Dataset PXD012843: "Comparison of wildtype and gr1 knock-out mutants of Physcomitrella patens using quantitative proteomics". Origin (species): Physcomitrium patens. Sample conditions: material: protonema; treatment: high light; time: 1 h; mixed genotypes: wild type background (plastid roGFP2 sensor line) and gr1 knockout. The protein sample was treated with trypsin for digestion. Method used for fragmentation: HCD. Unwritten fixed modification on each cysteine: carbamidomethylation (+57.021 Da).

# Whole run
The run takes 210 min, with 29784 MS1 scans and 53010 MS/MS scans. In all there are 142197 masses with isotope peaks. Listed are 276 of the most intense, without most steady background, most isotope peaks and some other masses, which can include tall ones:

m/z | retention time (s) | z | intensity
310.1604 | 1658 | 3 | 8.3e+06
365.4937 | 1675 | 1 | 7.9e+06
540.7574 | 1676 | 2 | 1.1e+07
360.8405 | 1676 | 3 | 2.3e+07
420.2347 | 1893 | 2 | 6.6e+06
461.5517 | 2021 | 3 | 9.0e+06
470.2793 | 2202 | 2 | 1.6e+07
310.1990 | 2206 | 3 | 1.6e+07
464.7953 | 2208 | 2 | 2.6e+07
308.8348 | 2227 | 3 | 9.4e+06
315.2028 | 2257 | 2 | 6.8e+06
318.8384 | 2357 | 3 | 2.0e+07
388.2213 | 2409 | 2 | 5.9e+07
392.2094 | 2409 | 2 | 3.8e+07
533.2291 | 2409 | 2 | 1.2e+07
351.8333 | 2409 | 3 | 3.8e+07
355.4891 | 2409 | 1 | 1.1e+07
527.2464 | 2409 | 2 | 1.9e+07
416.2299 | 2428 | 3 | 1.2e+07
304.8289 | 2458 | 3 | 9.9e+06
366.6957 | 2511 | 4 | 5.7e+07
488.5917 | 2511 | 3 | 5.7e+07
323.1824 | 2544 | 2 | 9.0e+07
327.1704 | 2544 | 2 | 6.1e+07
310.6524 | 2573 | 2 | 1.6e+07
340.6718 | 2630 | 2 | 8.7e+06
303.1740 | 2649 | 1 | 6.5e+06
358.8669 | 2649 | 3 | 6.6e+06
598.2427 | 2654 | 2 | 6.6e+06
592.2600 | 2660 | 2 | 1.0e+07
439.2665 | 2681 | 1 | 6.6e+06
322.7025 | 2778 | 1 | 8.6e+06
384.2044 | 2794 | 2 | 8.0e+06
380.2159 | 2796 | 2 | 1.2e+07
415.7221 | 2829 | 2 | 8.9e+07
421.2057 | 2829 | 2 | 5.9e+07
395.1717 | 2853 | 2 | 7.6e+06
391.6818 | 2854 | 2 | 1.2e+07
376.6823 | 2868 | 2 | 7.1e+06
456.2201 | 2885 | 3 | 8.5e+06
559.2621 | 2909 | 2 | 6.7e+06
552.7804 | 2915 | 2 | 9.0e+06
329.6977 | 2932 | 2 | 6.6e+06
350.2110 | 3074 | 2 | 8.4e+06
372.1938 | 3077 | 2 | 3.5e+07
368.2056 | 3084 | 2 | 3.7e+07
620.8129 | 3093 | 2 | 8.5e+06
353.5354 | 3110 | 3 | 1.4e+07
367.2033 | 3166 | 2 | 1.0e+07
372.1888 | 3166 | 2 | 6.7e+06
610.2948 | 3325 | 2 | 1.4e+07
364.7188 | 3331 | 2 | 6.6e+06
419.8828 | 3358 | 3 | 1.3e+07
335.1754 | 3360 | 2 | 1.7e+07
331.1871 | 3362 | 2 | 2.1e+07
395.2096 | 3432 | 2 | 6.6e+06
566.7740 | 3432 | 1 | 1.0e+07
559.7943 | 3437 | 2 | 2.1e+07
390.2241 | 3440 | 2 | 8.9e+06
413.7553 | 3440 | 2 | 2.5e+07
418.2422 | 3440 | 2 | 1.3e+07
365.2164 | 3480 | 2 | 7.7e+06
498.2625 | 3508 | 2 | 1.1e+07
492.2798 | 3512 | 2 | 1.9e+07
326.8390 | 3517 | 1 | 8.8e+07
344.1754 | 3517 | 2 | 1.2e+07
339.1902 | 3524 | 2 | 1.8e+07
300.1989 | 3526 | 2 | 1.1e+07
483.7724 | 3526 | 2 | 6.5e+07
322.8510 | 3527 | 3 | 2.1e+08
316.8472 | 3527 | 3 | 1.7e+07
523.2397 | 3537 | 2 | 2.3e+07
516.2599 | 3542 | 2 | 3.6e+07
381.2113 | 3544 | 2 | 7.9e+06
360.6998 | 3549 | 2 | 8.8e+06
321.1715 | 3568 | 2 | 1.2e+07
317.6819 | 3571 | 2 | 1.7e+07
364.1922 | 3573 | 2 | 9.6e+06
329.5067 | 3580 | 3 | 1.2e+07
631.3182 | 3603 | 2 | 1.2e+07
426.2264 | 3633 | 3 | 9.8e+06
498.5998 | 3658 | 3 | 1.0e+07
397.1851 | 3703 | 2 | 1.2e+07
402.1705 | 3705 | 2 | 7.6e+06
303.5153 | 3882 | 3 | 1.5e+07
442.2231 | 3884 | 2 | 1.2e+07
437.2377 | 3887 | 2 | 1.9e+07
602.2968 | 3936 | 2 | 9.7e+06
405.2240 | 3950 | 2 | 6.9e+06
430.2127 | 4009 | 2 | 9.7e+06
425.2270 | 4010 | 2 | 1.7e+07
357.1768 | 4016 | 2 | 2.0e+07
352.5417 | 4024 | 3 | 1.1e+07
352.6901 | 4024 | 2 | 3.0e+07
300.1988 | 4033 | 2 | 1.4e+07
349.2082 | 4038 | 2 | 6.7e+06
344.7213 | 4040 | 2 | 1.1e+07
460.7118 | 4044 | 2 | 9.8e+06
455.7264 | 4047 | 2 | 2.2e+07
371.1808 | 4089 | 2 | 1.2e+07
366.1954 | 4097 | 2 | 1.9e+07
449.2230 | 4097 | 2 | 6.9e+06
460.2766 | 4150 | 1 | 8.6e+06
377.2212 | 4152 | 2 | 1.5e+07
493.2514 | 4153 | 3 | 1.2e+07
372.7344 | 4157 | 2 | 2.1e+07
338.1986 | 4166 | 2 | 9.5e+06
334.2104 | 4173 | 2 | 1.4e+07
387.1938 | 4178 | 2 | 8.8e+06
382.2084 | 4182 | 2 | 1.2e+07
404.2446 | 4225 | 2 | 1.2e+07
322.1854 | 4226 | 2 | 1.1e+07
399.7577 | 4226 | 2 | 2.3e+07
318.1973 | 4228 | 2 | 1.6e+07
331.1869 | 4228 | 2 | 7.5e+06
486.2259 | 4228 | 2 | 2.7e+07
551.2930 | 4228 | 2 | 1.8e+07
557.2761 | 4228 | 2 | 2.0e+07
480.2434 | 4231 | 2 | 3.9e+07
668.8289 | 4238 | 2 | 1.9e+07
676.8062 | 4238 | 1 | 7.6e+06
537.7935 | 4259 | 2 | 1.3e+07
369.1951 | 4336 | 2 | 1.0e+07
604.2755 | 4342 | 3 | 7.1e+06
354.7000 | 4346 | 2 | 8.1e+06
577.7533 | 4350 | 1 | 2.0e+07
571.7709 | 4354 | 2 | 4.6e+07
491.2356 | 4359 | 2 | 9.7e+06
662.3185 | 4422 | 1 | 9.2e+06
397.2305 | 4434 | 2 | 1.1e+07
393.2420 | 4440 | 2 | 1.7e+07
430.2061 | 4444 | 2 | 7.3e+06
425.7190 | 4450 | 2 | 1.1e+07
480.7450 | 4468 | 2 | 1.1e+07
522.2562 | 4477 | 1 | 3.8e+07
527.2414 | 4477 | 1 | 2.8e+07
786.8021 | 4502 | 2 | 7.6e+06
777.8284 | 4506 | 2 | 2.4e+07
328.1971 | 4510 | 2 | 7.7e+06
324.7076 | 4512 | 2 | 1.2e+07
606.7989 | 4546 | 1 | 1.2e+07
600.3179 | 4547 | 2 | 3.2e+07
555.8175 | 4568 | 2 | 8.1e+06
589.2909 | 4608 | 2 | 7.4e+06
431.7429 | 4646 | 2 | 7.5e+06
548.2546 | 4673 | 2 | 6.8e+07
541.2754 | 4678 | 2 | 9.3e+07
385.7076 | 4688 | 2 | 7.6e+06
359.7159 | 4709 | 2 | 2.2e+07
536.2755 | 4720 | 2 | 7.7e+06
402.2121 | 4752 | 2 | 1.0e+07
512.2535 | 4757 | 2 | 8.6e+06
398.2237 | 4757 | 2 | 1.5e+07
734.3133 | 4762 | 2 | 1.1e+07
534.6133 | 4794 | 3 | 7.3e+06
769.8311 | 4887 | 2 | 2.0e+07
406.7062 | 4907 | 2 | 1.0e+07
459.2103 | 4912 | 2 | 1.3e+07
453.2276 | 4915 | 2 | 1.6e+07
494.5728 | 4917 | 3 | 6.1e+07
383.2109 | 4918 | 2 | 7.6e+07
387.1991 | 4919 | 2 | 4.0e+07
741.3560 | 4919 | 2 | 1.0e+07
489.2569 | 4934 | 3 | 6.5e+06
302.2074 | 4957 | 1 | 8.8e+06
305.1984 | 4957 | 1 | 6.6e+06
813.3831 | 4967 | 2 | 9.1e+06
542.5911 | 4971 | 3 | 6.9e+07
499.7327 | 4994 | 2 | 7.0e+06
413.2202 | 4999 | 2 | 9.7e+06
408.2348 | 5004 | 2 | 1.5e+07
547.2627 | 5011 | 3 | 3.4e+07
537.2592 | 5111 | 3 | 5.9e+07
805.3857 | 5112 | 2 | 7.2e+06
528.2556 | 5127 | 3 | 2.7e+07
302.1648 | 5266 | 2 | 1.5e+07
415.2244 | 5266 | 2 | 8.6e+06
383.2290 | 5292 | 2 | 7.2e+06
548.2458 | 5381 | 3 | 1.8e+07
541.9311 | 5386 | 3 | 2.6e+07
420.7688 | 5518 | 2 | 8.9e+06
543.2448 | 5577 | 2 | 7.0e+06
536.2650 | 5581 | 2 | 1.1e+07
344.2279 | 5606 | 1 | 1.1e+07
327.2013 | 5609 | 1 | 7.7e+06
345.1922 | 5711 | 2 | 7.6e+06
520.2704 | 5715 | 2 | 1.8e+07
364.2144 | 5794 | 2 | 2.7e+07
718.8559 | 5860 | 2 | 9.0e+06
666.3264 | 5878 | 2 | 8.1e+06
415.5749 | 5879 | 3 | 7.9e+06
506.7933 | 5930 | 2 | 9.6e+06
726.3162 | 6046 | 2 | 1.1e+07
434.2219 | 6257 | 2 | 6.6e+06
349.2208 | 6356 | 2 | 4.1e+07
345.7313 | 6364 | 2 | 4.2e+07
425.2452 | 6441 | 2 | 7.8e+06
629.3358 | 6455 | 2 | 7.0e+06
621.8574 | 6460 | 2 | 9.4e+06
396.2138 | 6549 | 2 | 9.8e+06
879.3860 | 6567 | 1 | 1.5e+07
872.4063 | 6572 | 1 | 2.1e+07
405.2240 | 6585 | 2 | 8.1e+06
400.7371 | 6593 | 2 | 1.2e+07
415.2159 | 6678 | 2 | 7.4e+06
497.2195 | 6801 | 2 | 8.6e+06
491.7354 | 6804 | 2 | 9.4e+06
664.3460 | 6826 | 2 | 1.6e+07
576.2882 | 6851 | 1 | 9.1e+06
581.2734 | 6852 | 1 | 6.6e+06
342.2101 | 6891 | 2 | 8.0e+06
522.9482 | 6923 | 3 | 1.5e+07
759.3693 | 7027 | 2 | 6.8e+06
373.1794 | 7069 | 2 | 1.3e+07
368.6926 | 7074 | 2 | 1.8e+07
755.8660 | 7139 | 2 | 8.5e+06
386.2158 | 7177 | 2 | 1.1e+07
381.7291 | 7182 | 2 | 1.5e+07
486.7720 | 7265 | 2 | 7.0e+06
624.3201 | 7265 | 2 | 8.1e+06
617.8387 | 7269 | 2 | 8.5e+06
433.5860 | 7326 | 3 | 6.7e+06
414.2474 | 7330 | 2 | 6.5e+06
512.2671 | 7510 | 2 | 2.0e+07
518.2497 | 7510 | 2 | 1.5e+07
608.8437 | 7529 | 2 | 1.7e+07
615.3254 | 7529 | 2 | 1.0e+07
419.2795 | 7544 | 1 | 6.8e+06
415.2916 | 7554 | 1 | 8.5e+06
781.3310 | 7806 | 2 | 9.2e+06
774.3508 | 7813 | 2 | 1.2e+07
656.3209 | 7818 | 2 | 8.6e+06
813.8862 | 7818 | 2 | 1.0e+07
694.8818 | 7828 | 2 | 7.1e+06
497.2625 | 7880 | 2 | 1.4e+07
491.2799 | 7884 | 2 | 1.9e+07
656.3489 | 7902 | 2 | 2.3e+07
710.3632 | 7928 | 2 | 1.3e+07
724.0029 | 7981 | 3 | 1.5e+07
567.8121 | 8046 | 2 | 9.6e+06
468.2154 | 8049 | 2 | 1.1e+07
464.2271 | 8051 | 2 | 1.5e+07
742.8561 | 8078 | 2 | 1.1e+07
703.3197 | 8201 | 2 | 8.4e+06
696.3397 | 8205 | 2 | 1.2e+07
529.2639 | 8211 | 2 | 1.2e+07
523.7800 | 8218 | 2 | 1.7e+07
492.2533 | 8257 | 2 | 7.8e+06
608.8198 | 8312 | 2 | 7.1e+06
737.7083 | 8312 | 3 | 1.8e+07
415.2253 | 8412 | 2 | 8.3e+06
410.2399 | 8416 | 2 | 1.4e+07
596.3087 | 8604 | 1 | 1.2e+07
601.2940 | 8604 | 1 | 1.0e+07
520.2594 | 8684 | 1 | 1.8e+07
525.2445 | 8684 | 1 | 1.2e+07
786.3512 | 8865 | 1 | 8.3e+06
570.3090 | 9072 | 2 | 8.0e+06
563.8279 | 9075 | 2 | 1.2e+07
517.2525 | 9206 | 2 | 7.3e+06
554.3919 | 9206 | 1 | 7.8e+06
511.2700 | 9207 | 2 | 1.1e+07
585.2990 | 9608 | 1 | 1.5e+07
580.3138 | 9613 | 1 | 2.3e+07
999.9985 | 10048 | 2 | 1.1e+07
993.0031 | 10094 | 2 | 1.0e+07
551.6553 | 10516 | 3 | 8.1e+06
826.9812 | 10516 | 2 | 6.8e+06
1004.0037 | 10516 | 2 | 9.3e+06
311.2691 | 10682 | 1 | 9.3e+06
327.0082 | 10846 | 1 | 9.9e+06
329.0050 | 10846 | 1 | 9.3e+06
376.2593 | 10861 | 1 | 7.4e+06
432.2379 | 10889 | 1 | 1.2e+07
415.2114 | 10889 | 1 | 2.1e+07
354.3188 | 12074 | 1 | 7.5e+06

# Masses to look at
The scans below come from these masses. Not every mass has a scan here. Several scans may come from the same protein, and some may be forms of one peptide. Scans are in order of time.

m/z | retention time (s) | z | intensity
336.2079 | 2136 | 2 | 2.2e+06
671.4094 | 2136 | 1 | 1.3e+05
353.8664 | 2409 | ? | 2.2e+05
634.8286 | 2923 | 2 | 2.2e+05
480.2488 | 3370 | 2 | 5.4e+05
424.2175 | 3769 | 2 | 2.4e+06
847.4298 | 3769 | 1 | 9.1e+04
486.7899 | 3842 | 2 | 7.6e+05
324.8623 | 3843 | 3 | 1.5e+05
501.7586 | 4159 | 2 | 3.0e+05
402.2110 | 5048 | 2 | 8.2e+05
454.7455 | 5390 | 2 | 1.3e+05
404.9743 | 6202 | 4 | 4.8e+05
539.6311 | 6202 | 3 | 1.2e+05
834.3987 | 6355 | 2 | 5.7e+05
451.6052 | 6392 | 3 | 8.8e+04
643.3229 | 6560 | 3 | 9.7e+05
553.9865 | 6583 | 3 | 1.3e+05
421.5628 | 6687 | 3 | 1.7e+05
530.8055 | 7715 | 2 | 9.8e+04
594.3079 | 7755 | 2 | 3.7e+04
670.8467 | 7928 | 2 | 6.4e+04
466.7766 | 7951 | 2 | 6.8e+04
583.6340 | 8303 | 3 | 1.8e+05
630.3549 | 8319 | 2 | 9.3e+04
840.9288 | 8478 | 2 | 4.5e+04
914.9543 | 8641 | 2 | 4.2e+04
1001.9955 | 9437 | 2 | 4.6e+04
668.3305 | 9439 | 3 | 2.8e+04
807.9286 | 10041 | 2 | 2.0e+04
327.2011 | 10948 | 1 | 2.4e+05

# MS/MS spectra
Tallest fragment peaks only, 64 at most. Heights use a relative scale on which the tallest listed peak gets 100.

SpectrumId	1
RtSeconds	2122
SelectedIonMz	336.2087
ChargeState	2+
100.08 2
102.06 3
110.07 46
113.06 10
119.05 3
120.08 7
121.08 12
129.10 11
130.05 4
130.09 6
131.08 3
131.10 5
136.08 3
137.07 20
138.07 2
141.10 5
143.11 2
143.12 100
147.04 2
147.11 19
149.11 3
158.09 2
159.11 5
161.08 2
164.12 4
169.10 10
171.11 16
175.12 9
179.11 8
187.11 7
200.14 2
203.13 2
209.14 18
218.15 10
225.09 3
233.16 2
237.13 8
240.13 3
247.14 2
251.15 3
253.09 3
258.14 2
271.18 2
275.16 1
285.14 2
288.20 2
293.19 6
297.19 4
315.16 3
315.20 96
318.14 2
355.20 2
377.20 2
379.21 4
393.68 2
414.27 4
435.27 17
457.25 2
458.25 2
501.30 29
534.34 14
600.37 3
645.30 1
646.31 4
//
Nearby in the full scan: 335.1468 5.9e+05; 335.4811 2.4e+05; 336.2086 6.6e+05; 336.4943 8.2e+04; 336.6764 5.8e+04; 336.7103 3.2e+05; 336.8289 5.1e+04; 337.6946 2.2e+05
Top hit: AVSVPAK (high)
From: Phosphate transporter (LOC112275027, A0A2K1IPB6)
Ion assignments: 147.11 = y1, 218.15 = y2, 315.20 = y3, 414.27 = y4, 501.30 = y5, 600.37 = y6, 171.11 = b2, 258.14 = b3, 129.10 = y1-H2O, 130.09 = y1-NH3, 200.14 = y2-H2O, 297.19 = y3-H2O, 240.13 = b3-H2O, 143.12 = a2, 141.10 = internal PA-CO, 159.11 = internal VS-CO, 169.10 = internal PA, 187.11 = internal VS, 355.20 = internal SVPA

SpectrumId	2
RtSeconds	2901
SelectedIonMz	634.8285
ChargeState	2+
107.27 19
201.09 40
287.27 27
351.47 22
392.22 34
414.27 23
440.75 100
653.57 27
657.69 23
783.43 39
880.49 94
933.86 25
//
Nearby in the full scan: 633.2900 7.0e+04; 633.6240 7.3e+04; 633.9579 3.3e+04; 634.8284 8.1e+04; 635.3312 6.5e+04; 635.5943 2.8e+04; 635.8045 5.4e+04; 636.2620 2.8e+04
Top hit: AETSPPSGQPAVK (fairly high)
From: PDZ domain-containing protein (LOC112272708, A0A2K1IYJ7)
Ion assignments: 414.27 = y4, 783.43 = y8, 392.22 = y8^2+, 880.49 = y9, 440.75 = y9^2+, 201.09 = b2

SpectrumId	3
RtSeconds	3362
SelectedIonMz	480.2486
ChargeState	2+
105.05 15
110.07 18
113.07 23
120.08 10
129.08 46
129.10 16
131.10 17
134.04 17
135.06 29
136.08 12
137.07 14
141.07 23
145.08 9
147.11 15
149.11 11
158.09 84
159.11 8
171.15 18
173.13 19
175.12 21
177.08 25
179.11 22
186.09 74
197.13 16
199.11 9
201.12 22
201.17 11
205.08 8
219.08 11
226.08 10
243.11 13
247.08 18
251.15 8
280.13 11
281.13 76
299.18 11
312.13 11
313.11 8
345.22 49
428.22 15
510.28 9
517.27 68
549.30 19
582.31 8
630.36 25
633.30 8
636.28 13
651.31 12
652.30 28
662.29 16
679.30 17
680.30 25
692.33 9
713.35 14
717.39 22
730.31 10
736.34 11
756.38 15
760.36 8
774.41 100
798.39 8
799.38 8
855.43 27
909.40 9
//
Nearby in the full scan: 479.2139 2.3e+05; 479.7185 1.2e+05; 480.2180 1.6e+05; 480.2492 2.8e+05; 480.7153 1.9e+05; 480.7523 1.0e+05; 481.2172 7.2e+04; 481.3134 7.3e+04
Top hit: NAGSIGDGIR (high)
From: PDZ domain-containing protein (LOC112272708, A0A2K1IYJ7)
Ion assignments: 175.12 = y1, 345.22 = y3, 517.27 = y5, 630.36 = y6, 717.39 = y7, 774.41 = y8, 186.09 = b2, 243.11 = b3, 226.08 = b3-NH3, 312.13 = b4-H2O, 313.11 = b4-NH3, 158.09 = a2

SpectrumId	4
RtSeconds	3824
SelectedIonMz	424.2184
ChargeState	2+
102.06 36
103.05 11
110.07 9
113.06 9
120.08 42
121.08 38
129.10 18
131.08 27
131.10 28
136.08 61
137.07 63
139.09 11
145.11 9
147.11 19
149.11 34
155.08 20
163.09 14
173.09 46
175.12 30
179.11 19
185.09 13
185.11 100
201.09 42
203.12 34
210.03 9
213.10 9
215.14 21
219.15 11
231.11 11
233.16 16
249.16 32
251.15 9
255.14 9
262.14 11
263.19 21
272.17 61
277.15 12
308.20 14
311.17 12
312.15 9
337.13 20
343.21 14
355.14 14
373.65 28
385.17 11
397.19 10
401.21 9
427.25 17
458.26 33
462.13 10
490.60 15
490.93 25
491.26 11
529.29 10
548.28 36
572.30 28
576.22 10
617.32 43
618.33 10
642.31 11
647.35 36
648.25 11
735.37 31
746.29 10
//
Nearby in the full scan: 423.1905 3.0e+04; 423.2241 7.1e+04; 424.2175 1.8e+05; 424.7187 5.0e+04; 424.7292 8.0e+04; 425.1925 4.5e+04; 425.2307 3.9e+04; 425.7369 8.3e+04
Top hit: AEVFEPR (fairly high)
From: Phosphate transporter (LOC112275027, A0A2K1IPB6)
Ion assignments: 175.12 = y1, 272.17 = y2, 401.21 = y3, 548.28 = y4, 647.35 = y5, 201.09 = b2, 255.14 = y2-NH3, 173.09 = a2, 102.06 = imm E, 120.08 = imm F

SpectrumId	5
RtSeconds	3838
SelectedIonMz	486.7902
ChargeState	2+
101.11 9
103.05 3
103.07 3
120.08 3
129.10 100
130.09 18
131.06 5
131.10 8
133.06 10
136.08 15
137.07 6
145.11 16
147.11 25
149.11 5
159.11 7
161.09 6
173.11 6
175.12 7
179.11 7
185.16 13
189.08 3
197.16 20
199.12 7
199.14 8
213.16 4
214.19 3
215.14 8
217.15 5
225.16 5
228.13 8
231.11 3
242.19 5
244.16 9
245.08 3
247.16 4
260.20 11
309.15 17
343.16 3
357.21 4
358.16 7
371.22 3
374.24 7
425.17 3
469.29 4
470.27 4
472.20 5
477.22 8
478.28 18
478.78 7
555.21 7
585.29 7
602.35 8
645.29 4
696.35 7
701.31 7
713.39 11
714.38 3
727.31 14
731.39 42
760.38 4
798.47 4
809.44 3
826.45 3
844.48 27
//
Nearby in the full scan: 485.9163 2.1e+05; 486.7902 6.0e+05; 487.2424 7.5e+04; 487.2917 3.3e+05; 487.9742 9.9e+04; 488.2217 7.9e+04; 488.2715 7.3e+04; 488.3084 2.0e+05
Top hit: KIEDLNLK (high)
From: Small ribosomal subunit protein uS19c (rps19, Q6YXK6)
Ion assignments: 147.11 = y1, 260.20 = y2, 374.24 = y3, 244.16 = y4^2+, 602.35 = y5, 731.39 = y6, 844.48 = y7, 242.19 = b2, 371.22 = b3, 713.39 = b6, 826.45 = b7, 129.10 = y1-H2O, 130.09 = y1-NH3, 357.21 = y3-NH3, 714.38 = y6-NH3, 225.16 = b2-NH3, 696.35 = b6-NH3, 809.44 = b7-NH3, 101.11 = a1, 214.19 = a2, 798.47 = a7, 478.28 = precursor-NH3^2+, 343.16 = internal DLN, 358.16 = internal IED, 472.20 = internal EDLN

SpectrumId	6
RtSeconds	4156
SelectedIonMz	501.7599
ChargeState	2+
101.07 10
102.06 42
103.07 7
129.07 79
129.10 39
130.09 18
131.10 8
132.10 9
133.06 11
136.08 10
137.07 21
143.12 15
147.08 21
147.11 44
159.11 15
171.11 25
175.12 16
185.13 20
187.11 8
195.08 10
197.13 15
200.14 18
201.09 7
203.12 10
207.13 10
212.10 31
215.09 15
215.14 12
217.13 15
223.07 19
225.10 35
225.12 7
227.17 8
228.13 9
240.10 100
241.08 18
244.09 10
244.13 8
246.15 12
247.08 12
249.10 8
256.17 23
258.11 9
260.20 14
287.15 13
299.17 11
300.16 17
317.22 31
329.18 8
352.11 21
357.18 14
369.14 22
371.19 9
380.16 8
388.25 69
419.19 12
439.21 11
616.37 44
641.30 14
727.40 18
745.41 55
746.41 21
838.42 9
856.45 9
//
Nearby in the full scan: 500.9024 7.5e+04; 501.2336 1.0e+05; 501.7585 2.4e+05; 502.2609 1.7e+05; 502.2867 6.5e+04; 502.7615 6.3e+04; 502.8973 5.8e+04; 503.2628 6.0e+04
Top hit: EQELDAGLK (fairly high)
From: PDZ domain-containing protein (LOC112272708, A0A2K1IYJ7)
Ion assignments: 147.11 = y1, 260.20 = y2, 317.22 = y3, 388.25 = y4, 616.37 = y6, 745.41 = y7, 258.11 = b2, 129.10 = y1-H2O, 130.09 = y1-NH3, 727.40 = y7-H2O, 856.45 = y8-NH3, 240.10 = b2-H2O, 241.08 = b2-NH3, 369.14 = b3-H2O, 102.06 = a1, 244.09 = internal DAG, 300.16 = internal LDA, 357.18 = internal LDAG, 371.19 = internal QEL, 101.07 = imm Q

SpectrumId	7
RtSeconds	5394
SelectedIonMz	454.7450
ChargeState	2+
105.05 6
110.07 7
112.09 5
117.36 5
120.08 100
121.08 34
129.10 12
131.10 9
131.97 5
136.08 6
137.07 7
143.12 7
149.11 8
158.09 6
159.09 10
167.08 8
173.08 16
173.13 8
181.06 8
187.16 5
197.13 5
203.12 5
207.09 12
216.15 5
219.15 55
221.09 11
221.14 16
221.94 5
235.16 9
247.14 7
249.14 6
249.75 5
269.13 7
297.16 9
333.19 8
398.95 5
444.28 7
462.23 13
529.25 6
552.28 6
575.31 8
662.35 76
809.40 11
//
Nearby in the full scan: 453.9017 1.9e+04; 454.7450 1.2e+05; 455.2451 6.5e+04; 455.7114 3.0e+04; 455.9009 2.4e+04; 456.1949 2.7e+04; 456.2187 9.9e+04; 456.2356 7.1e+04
Top hit: VFSLETGR (high)
From: Adenosine 5' phosphosulfate reductase (apr, Q8L5D4)
Ion assignments: 333.19 = y3, 462.23 = y4, 575.31 = y5, 662.35 = y6, 809.40 = y7, 247.14 = b2, 158.09 = y1-NH3, 219.15 = a2, 112.09 = imm R-NH3, 120.08 = imm F

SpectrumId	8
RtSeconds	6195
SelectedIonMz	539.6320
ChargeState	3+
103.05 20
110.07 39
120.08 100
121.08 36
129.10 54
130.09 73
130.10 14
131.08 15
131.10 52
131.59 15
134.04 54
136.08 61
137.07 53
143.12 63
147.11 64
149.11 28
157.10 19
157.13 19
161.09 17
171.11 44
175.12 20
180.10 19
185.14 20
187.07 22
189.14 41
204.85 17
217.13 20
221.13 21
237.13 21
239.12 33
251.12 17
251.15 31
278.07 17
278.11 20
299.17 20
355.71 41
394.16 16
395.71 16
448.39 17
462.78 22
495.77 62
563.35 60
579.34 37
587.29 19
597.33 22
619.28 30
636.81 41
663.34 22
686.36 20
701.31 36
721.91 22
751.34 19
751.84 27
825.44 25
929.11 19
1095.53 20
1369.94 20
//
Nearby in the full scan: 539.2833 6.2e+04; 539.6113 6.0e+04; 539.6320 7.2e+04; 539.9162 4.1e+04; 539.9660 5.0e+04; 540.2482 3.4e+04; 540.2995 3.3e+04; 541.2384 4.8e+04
Top hit: VATHGLNVDIHDVVK (fairly high)
From: Phosphate transporter (LOC112275027, A0A2K1IPB6)
Ion assignments: 147.11 = y1, 597.33 = y5, 299.17 = y5^2+, 355.71 = y6^2+, 825.44 = y7, 171.11 = b2, 579.34 = b6, 636.81 = b12^2+, 686.36 = b13^2+, 129.10 = y1-H2O, 130.09 = y1-NH3, 143.12 = a2, 110.07 = imm H

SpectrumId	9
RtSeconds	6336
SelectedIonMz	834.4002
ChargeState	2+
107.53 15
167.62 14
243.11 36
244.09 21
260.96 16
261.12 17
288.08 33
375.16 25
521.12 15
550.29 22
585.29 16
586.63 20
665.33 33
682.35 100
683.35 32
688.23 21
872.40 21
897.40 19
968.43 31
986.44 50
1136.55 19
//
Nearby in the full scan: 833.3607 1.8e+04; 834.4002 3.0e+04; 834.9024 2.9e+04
Top hit: GDDIDGDKVAPPLNQN (fairly high)
From: Phosphate transporter (LOC112275027, A0A2K1IPB6)
Ion assignments: 261.12 = y2, 375.16 = y3, 585.29 = y5, 682.35 = y6, 288.08 = b3, 688.23 = b7, 986.44 = b10, 243.11 = y2-H2O, 244.09 = y2-NH3, 665.33 = y6-NH3, 897.40 = b9-H2O, 968.43 = b10-H2O, 550.29 = internal PPLNQ

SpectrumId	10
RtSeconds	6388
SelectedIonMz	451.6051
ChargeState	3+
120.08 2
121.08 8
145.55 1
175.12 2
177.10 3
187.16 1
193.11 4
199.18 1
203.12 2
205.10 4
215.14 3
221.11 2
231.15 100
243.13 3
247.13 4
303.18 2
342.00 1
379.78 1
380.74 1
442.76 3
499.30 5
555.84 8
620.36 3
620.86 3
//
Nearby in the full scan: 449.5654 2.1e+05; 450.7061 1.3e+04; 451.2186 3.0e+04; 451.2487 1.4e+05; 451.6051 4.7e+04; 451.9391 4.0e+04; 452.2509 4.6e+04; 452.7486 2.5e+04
Top hit: IEIIGTNLRPAR (fairly high)
From: a variant or close relative of RRM domain-containing protein (LOC112293161, A0A2K1J9J0)
Ion assignments: 175.12 = y1, 442.76 = y8^2+, 499.30 = y9^2+, 555.84 = y10^2+, 620.36 = y11^2+, 243.13 = b2, 215.14 = a2, 620.86 = y11^2+ 13C

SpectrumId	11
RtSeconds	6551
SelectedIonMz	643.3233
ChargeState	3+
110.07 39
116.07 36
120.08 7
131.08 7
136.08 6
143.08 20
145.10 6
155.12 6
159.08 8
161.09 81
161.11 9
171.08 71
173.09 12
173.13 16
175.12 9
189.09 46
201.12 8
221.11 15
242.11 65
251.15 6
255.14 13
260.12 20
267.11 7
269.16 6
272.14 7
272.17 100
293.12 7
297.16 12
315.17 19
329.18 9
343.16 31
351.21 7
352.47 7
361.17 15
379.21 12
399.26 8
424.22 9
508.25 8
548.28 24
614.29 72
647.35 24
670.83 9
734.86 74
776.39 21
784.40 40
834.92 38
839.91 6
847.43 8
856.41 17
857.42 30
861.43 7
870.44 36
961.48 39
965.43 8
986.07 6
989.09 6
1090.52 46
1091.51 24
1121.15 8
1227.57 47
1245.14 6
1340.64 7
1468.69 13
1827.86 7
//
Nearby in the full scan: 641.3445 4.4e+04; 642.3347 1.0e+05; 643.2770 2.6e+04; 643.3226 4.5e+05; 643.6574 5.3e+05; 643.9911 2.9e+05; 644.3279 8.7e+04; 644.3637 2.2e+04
Against scan 4, this peptide measures about 1080.53 Da heavier. The peaks in common include that scan's y1, y2, y4 and y5.
Top hit: TSATVGAIHENAEVFEPR (high)
From: Phosphate transporter (LOC112275027, A0A2K1IPB6)
Ion assignments: 175.12 = y1, 272.17 = y2, 548.28 = y4, 647.35 = y5, 776.39 = y6, 847.43 = y7, 424.22 = y7^2+, 961.48 = y8, 1090.52 = y9, 1227.57 = y10, 614.29 = y10^2+, 1340.64 = y11, 670.83 = y11^2+, 1468.69 = y13, 734.86 = y13^2+, 784.40 = y14^2+, 834.92 = y15^2+, 870.44 = y16^2+, 189.09 = b2, 260.12 = b3, 361.17 = b4, 255.14 = y2-NH3, 861.43 = y16-H2O^2+, 171.08 = b2-H2O, 242.11 = b3-H2O, 343.16 = b4-H2O, 161.09 = a2, 131.08 = internal SA-CO, 145.10 = internal AT-CO, 159.08 = internal SA, 173.09 = internal AT, 173.13 = internal TV-CO, 201.12 = internal TV, 251.15 = internal IH, 267.11 = internal HE, 329.18 = internal ATVG, 379.21 = internal GAIH, 110.07 = imm H, 120.08 = imm F

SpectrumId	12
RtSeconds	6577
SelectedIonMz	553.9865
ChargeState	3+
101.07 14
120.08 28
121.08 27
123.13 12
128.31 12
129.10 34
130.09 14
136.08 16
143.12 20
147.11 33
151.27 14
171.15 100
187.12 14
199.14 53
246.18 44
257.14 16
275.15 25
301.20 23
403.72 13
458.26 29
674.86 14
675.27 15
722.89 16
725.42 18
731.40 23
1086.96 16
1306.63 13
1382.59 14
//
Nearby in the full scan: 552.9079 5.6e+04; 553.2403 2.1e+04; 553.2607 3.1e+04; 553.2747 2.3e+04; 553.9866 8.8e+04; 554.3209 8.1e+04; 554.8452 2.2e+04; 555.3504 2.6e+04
Top hit: VVLTGNHLTPVAPDVK (fairly high)
From: Uncharacterized protein (LOC112285558, A0A7I4BVT2)
Ion assignments: 147.11 = y1, 246.18 = y2, 458.26 = y4, 725.42 = y7, 674.86 = y13^2+, 731.40 = y14^2+, 199.14 = b2, 129.10 = y1-H2O, 130.09 = y1-NH3, 722.89 = y14-NH3^2+, 171.15 = a2

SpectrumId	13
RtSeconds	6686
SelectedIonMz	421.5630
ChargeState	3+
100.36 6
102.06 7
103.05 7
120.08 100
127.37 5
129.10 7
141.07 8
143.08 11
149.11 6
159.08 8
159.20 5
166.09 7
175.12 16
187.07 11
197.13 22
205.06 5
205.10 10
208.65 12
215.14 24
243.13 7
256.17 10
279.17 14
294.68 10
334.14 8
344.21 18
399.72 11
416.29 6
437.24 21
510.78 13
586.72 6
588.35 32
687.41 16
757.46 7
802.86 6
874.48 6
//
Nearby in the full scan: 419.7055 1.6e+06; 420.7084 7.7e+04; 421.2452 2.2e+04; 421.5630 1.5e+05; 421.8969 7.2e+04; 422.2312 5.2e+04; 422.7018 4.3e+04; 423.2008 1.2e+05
Top hit: ELFGEVGDLKR (high)
From: RRM domain-containing protein (LOC112293161, A0A2K1J9J0)
Ion assignments: 175.12 = y1, 416.29 = y3, 208.65 = y3^2+, 588.35 = y5, 294.68 = y5^2+, 687.41 = y6, 344.21 = y6^2+, 437.24 = y8^2+, 510.78 = y9^2+, 243.13 = b2, 399.72 = y7-H2O^2+, 102.06 = a1, 215.14 = a2, 159.08 = internal GE-CO, 187.07 = internal GE, 205.10 = internal FG, 334.14 = internal FGE, 120.08 = imm F

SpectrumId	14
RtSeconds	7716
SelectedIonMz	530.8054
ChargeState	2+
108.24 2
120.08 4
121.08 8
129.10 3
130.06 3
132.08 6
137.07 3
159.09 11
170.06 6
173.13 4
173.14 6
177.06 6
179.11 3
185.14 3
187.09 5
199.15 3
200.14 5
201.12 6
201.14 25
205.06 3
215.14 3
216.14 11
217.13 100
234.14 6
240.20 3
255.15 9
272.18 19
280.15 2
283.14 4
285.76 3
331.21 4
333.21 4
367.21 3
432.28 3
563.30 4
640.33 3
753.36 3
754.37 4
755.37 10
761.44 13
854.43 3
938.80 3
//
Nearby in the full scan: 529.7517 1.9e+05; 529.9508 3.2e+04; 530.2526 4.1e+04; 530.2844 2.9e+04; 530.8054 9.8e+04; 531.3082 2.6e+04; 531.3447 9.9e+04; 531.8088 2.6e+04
Top hit: WIESIVVSK (high)
From: Sulfite oxidase (LOC112280833, A9T9U2)
Ion assignments: 234.14 = y2, 333.21 = y3, 432.28 = y4, 761.44 = y7, 129.10 = y1-H2O, 216.14 = y2-H2O, 272.18 = a2, 159.09 = imm W

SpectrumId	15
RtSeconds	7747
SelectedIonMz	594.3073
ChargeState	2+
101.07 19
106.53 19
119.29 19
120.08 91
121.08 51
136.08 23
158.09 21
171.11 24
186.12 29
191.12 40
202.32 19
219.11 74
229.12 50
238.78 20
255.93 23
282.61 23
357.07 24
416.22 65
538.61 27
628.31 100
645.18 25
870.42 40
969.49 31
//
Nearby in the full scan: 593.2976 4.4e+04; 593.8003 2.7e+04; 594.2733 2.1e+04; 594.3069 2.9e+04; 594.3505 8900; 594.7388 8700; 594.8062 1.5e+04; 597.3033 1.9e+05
Top hit: FAVELPDGPSR (fairly high)
From: homogentisate 1,2-dioxygenase (LOC112293512, A0A2K1J6N3)
Ion assignments: 416.22 = y4, 628.31 = y6, 870.42 = y8, 969.49 = y9, 219.11 = b2, 158.09 = y1-NH3, 191.12 = a2, 171.11 = internal AV, 229.12 = internal VE, 120.08 = imm F

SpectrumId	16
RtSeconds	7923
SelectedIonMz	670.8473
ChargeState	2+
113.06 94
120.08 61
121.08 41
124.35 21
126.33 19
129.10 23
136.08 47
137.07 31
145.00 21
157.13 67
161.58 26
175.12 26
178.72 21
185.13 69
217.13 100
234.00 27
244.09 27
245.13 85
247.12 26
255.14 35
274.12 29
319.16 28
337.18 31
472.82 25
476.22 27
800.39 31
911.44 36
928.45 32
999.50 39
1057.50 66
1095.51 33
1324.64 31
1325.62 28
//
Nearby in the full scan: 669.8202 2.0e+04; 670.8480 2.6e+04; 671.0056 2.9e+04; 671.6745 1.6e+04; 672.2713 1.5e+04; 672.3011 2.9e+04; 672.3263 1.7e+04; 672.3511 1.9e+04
Top hit: ALVEQAYDLYR (fairly high)
From: T6SS Phospholipase effector Tle1-like catalytic domain-containing protein (LOC112293714, A0A2K1J6Z4)
Ion assignments: 175.12 = y1, 800.39 = y6, 928.45 = y7, 1057.50 = y8, 185.13 = b2, 157.13 = a2, 136.08 = imm Y

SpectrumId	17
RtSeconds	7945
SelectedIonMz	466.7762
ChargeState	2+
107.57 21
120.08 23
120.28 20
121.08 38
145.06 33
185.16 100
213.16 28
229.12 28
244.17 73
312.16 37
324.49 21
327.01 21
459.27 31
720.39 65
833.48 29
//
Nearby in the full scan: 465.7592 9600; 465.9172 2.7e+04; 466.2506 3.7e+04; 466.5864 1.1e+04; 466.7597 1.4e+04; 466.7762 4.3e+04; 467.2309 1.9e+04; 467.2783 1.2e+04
Top hit: VIDITFPK (fairly high)
From: glutamate synthase (NADH) (LOC112283025, A0A2K1KKC9)
Ion assignments: 244.17 = y2, 720.39 = y6, 833.48 = y7, 213.16 = b2, 185.16 = a2, 229.12 = internal ID, 120.08 = imm F

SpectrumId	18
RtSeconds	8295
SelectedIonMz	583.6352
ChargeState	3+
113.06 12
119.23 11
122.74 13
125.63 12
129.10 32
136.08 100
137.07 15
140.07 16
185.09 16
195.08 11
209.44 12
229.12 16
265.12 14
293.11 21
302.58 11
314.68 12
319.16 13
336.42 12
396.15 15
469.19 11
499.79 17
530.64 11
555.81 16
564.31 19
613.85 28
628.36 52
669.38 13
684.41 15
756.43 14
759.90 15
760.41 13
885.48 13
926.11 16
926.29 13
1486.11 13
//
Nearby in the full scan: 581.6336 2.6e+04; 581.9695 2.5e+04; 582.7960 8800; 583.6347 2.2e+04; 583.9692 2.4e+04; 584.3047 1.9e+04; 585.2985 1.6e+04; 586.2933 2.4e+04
Top hit: ETYEVELEKPWGLR (fairly high)
From: PDZ domain-containing protein (LOC112272708, A0A2K1IYJ7)
Ion assignments: 628.36 = y5, 314.68 = y5^2+, 499.79 = y8^2+, 564.31 = y9^2+, 613.85 = y10^2+, 759.90 = y12^2+, 229.12 = internal EV, 265.12 = internal TY, 293.11 = internal YE, 136.08 = imm Y

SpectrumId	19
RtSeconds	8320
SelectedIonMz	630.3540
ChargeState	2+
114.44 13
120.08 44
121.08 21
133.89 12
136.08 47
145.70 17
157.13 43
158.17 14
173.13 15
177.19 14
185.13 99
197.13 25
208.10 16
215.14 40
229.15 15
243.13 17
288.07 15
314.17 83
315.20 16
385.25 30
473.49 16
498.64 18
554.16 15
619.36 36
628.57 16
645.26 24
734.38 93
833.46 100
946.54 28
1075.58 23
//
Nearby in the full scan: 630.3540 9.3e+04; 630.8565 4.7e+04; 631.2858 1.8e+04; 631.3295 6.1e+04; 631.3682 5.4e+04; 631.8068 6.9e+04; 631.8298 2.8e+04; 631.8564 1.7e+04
Top hit: IAEIVDYAPIR (high)
From: Uncharacterized protein (LOC112290975, A9RYL7)
Ion assignments: 385.25 = y3, 619.36 = y5, 734.38 = y6, 833.46 = y7, 946.54 = y8, 1075.58 = y9, 185.13 = b2, 314.17 = b3, 157.13 = a2, 215.14 = internal EI-CO, 243.13 = internal EI, 136.08 = imm Y

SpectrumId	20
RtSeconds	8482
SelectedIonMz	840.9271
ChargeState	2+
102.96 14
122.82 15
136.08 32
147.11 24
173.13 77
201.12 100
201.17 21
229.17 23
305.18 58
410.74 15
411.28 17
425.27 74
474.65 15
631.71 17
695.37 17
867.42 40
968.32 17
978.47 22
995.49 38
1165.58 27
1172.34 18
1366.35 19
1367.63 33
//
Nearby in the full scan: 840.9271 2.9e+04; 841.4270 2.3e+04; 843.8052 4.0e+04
Top hit: SLLDSGLQDGNYISAK (high)
From: glutamate synthase (NADH) (LOC112283025, A0A2K1KKC9)
Ion assignments: 147.11 = y1, 305.18 = y3, 695.37 = y6, 867.42 = y8, 995.49 = y9, 1165.58 = y11, 1367.63 = y13, 201.12 = b2, 173.13 = a2, 136.08 = imm Y

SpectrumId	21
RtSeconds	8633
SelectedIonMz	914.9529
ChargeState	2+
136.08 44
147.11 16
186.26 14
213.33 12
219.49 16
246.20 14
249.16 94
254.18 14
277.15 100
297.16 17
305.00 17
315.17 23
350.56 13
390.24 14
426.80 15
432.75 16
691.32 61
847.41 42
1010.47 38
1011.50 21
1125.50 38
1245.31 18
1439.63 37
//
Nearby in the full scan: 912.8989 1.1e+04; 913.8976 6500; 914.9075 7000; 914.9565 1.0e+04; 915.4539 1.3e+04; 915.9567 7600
Top hit: LYISNLDYGVSNDDIK (fairly high)
From: RRM domain-containing protein (LOC112293161, A0A2K1J9J0)
Ion assignments: 147.11 = y1, 691.32 = y6, 847.41 = y8, 1010.47 = y9, 1125.50 = y10, 277.15 = b2, 390.24 = b3, 249.16 = a2, 297.16 = internal ISN-H2O, 315.17 = internal ISN, 136.08 = imm Y

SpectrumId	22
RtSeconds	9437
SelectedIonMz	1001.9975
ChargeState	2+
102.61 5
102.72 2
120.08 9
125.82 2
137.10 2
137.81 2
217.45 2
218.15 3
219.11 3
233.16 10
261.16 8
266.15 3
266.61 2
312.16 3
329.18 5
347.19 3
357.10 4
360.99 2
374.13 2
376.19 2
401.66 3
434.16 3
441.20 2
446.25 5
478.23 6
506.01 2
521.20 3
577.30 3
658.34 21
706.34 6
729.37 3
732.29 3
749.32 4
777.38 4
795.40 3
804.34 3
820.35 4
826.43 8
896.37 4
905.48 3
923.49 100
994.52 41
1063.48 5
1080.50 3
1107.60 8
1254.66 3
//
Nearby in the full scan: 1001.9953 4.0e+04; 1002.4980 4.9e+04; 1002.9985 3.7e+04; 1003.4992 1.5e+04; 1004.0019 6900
Top hit: LFDSN(+0.98)GNFIAPPAPDVEAK (fairly high); alternatively LFDSNGN(+0.98)FIAPPAPDVEAK (very low)
Same sequence; the site is what is uncertain.
From: Phosphate transporter (LOC112275027, A0A2K1IPB6)
Ion assignments for the first candidate: 218.15 = y2, 347.19 = y3, 446.25 = y4, 658.34 = y6, 729.37 = y7, 826.43 = y8, 923.49 = y9, 994.52 = y10, 1107.60 = y11, 1254.66 = y12, 261.16 = b2, 376.19 = b3, 749.32 = b7, 896.37 = b8, 1080.50 = b10, 329.18 = y3-H2O, 905.48 = y9-H2O, 732.29 = b7-NH3, 1063.48 = b10-NH3, 233.16 = a2, 266.15 = internal APP, 312.16 = internal PDV, 374.13 = internal SN(+0.98)GN, 434.16 = internal N(+0.98)GNF, 441.20 = internal PDVE, 478.23 = internal PPAPD, 577.30 = internal PPAPDV, 120.08 = imm F

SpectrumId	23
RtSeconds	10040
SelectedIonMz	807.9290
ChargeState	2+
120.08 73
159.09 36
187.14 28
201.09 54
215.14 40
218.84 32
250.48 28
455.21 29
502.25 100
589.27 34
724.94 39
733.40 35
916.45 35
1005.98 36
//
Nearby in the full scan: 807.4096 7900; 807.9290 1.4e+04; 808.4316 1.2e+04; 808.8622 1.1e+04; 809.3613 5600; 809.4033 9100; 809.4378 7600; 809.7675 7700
Top hit: LTLEEIVESVPEEK (low)
From: glutamate synthase (NADH) (LOC112283025, A0A2K1KKC9), if the peptide is right
Ion assignments: 502.25 = y4, 916.45 = y8, 215.14 = b2, 187.14 = a2

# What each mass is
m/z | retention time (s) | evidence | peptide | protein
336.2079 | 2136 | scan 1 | AVSVPAK | Phosphate transporter (A0A2K1IPB6)
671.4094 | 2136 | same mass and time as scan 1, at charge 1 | AVSVPAK | Phosphate transporter (A0A2K1IPB6)
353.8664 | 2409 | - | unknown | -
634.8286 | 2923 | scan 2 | AETSPPSGQPAVK | PDZ domain-containing protein (A0A2K1IYJ7)
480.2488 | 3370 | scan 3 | NAGSIGDGIR | PDZ domain-containing protein (A0A2K1IYJ7)
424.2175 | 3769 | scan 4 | AEVFEPR | Phosphate transporter (A0A2K1IPB6)
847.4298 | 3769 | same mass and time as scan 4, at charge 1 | AEVFEPR | Phosphate transporter (A0A2K1IPB6)
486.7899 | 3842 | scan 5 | KIEDLNLK | rps19
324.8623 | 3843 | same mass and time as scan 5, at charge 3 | KIEDLNLK | rps19
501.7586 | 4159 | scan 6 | EQELDAGLK | PDZ domain-containing protein (A0A2K1IYJ7)
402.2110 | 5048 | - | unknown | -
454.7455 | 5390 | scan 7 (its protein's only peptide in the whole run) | VFSLETGR | apr (rests on one peptide)
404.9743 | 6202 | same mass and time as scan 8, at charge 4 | VATHGLNVDIHDVVK | Phosphate transporter (A0A2K1IPB6)
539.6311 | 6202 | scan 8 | VATHGLNVDIHDVVK | Phosphate transporter (A0A2K1IPB6)
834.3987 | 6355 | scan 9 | GDDIDGDKVAPPLNQN | Phosphate transporter (A0A2K1IPB6)
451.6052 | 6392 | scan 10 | IEIIGTNLRPAR | a variant or close relative of RRM domain-containing protein (A0A2K1J9J0)
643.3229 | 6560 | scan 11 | TSATVGAIHENAEVFEPR | Phosphate transporter (A0A2K1IPB6)
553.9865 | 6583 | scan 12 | VVLTGNHLTPVAPDVK | Uncharacterized protein (A0A7I4BVT2)
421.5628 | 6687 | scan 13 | ELFGEVGDLKR | RRM domain-containing protein (A0A2K1J9J0)
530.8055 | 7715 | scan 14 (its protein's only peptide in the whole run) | WIESIVVSK | Sulfite oxidase (A9T9U2) (rests on one peptide)
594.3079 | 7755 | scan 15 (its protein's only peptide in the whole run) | FAVELPDGPSR | homogentisate 1,2-dioxygenase (A0A2K1J6N3) (rests on one peptide)
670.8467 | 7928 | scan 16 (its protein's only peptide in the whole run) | ALVEQAYDLYR | T6SS Phospholipase effector Tle1-like catalytic domain-containing protein (A0A2K1J6Z4) (rests on one peptide)
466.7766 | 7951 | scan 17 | VIDITFPK | glutamate synthase (NADH) (A0A2K1KKC9)
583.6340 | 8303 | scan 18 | ETYEVELEKPWGLR | PDZ domain-containing protein (A0A2K1IYJ7)
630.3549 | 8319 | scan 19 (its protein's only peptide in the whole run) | IAEIVDYAPIR | Uncharacterized protein (A9RYL7) (rests on one peptide)
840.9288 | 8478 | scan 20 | SLLDSGLQDGNYISAK | glutamate synthase (NADH) (A0A2K1KKC9)
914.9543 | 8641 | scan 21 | LYISNLDYGVSNDDIK | RRM domain-containing protein (A0A2K1J9J0)
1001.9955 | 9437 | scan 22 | LFDSN(+0.98)GNFIAPPAPDVEAK (site uncertain) | Phosphate transporter (A0A2K1IPB6)
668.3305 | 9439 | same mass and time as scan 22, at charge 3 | LFDSN(+0.98)GNFIAPPAPDVEAK (site uncertain) | Phosphate transporter (A0A2K1IPB6)
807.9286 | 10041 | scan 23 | LTLEEIVESVPEEK (uncertain) | glutamate synthase (NADH) (A0A2K1KKC9), if the peptide is right
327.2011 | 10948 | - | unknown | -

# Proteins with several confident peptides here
- Scans 1, 4, 8, 9, 11 and 22: 6 peptides of Phosphate transporter (LOC112275027, A0A2K1IPB6). These scans cover residues 262-296, 308-340 and 572-578 of its 639 residues.
- Scans 2, 3, 6 and 18: 4 peptides of PDZ domain-containing protein (LOC112272708, A0A2K1IYJ7). These scans cover residues 76-102, 191-200 and 218-226 of its 337 residues.
- Scans 10, 13 and 21: 3 peptides of RRM domain-containing protein (LOC112293161, A0A2K1J9J0) or of its close relatives.
- Scans 17 and 20: 2 peptides of glutamate synthase (NADH) (LOC112283025, A0A2K1KKC9). These scans cover residues 703-710 and 1960-1975 of its 2251 residues. Scan 23 may belong here too.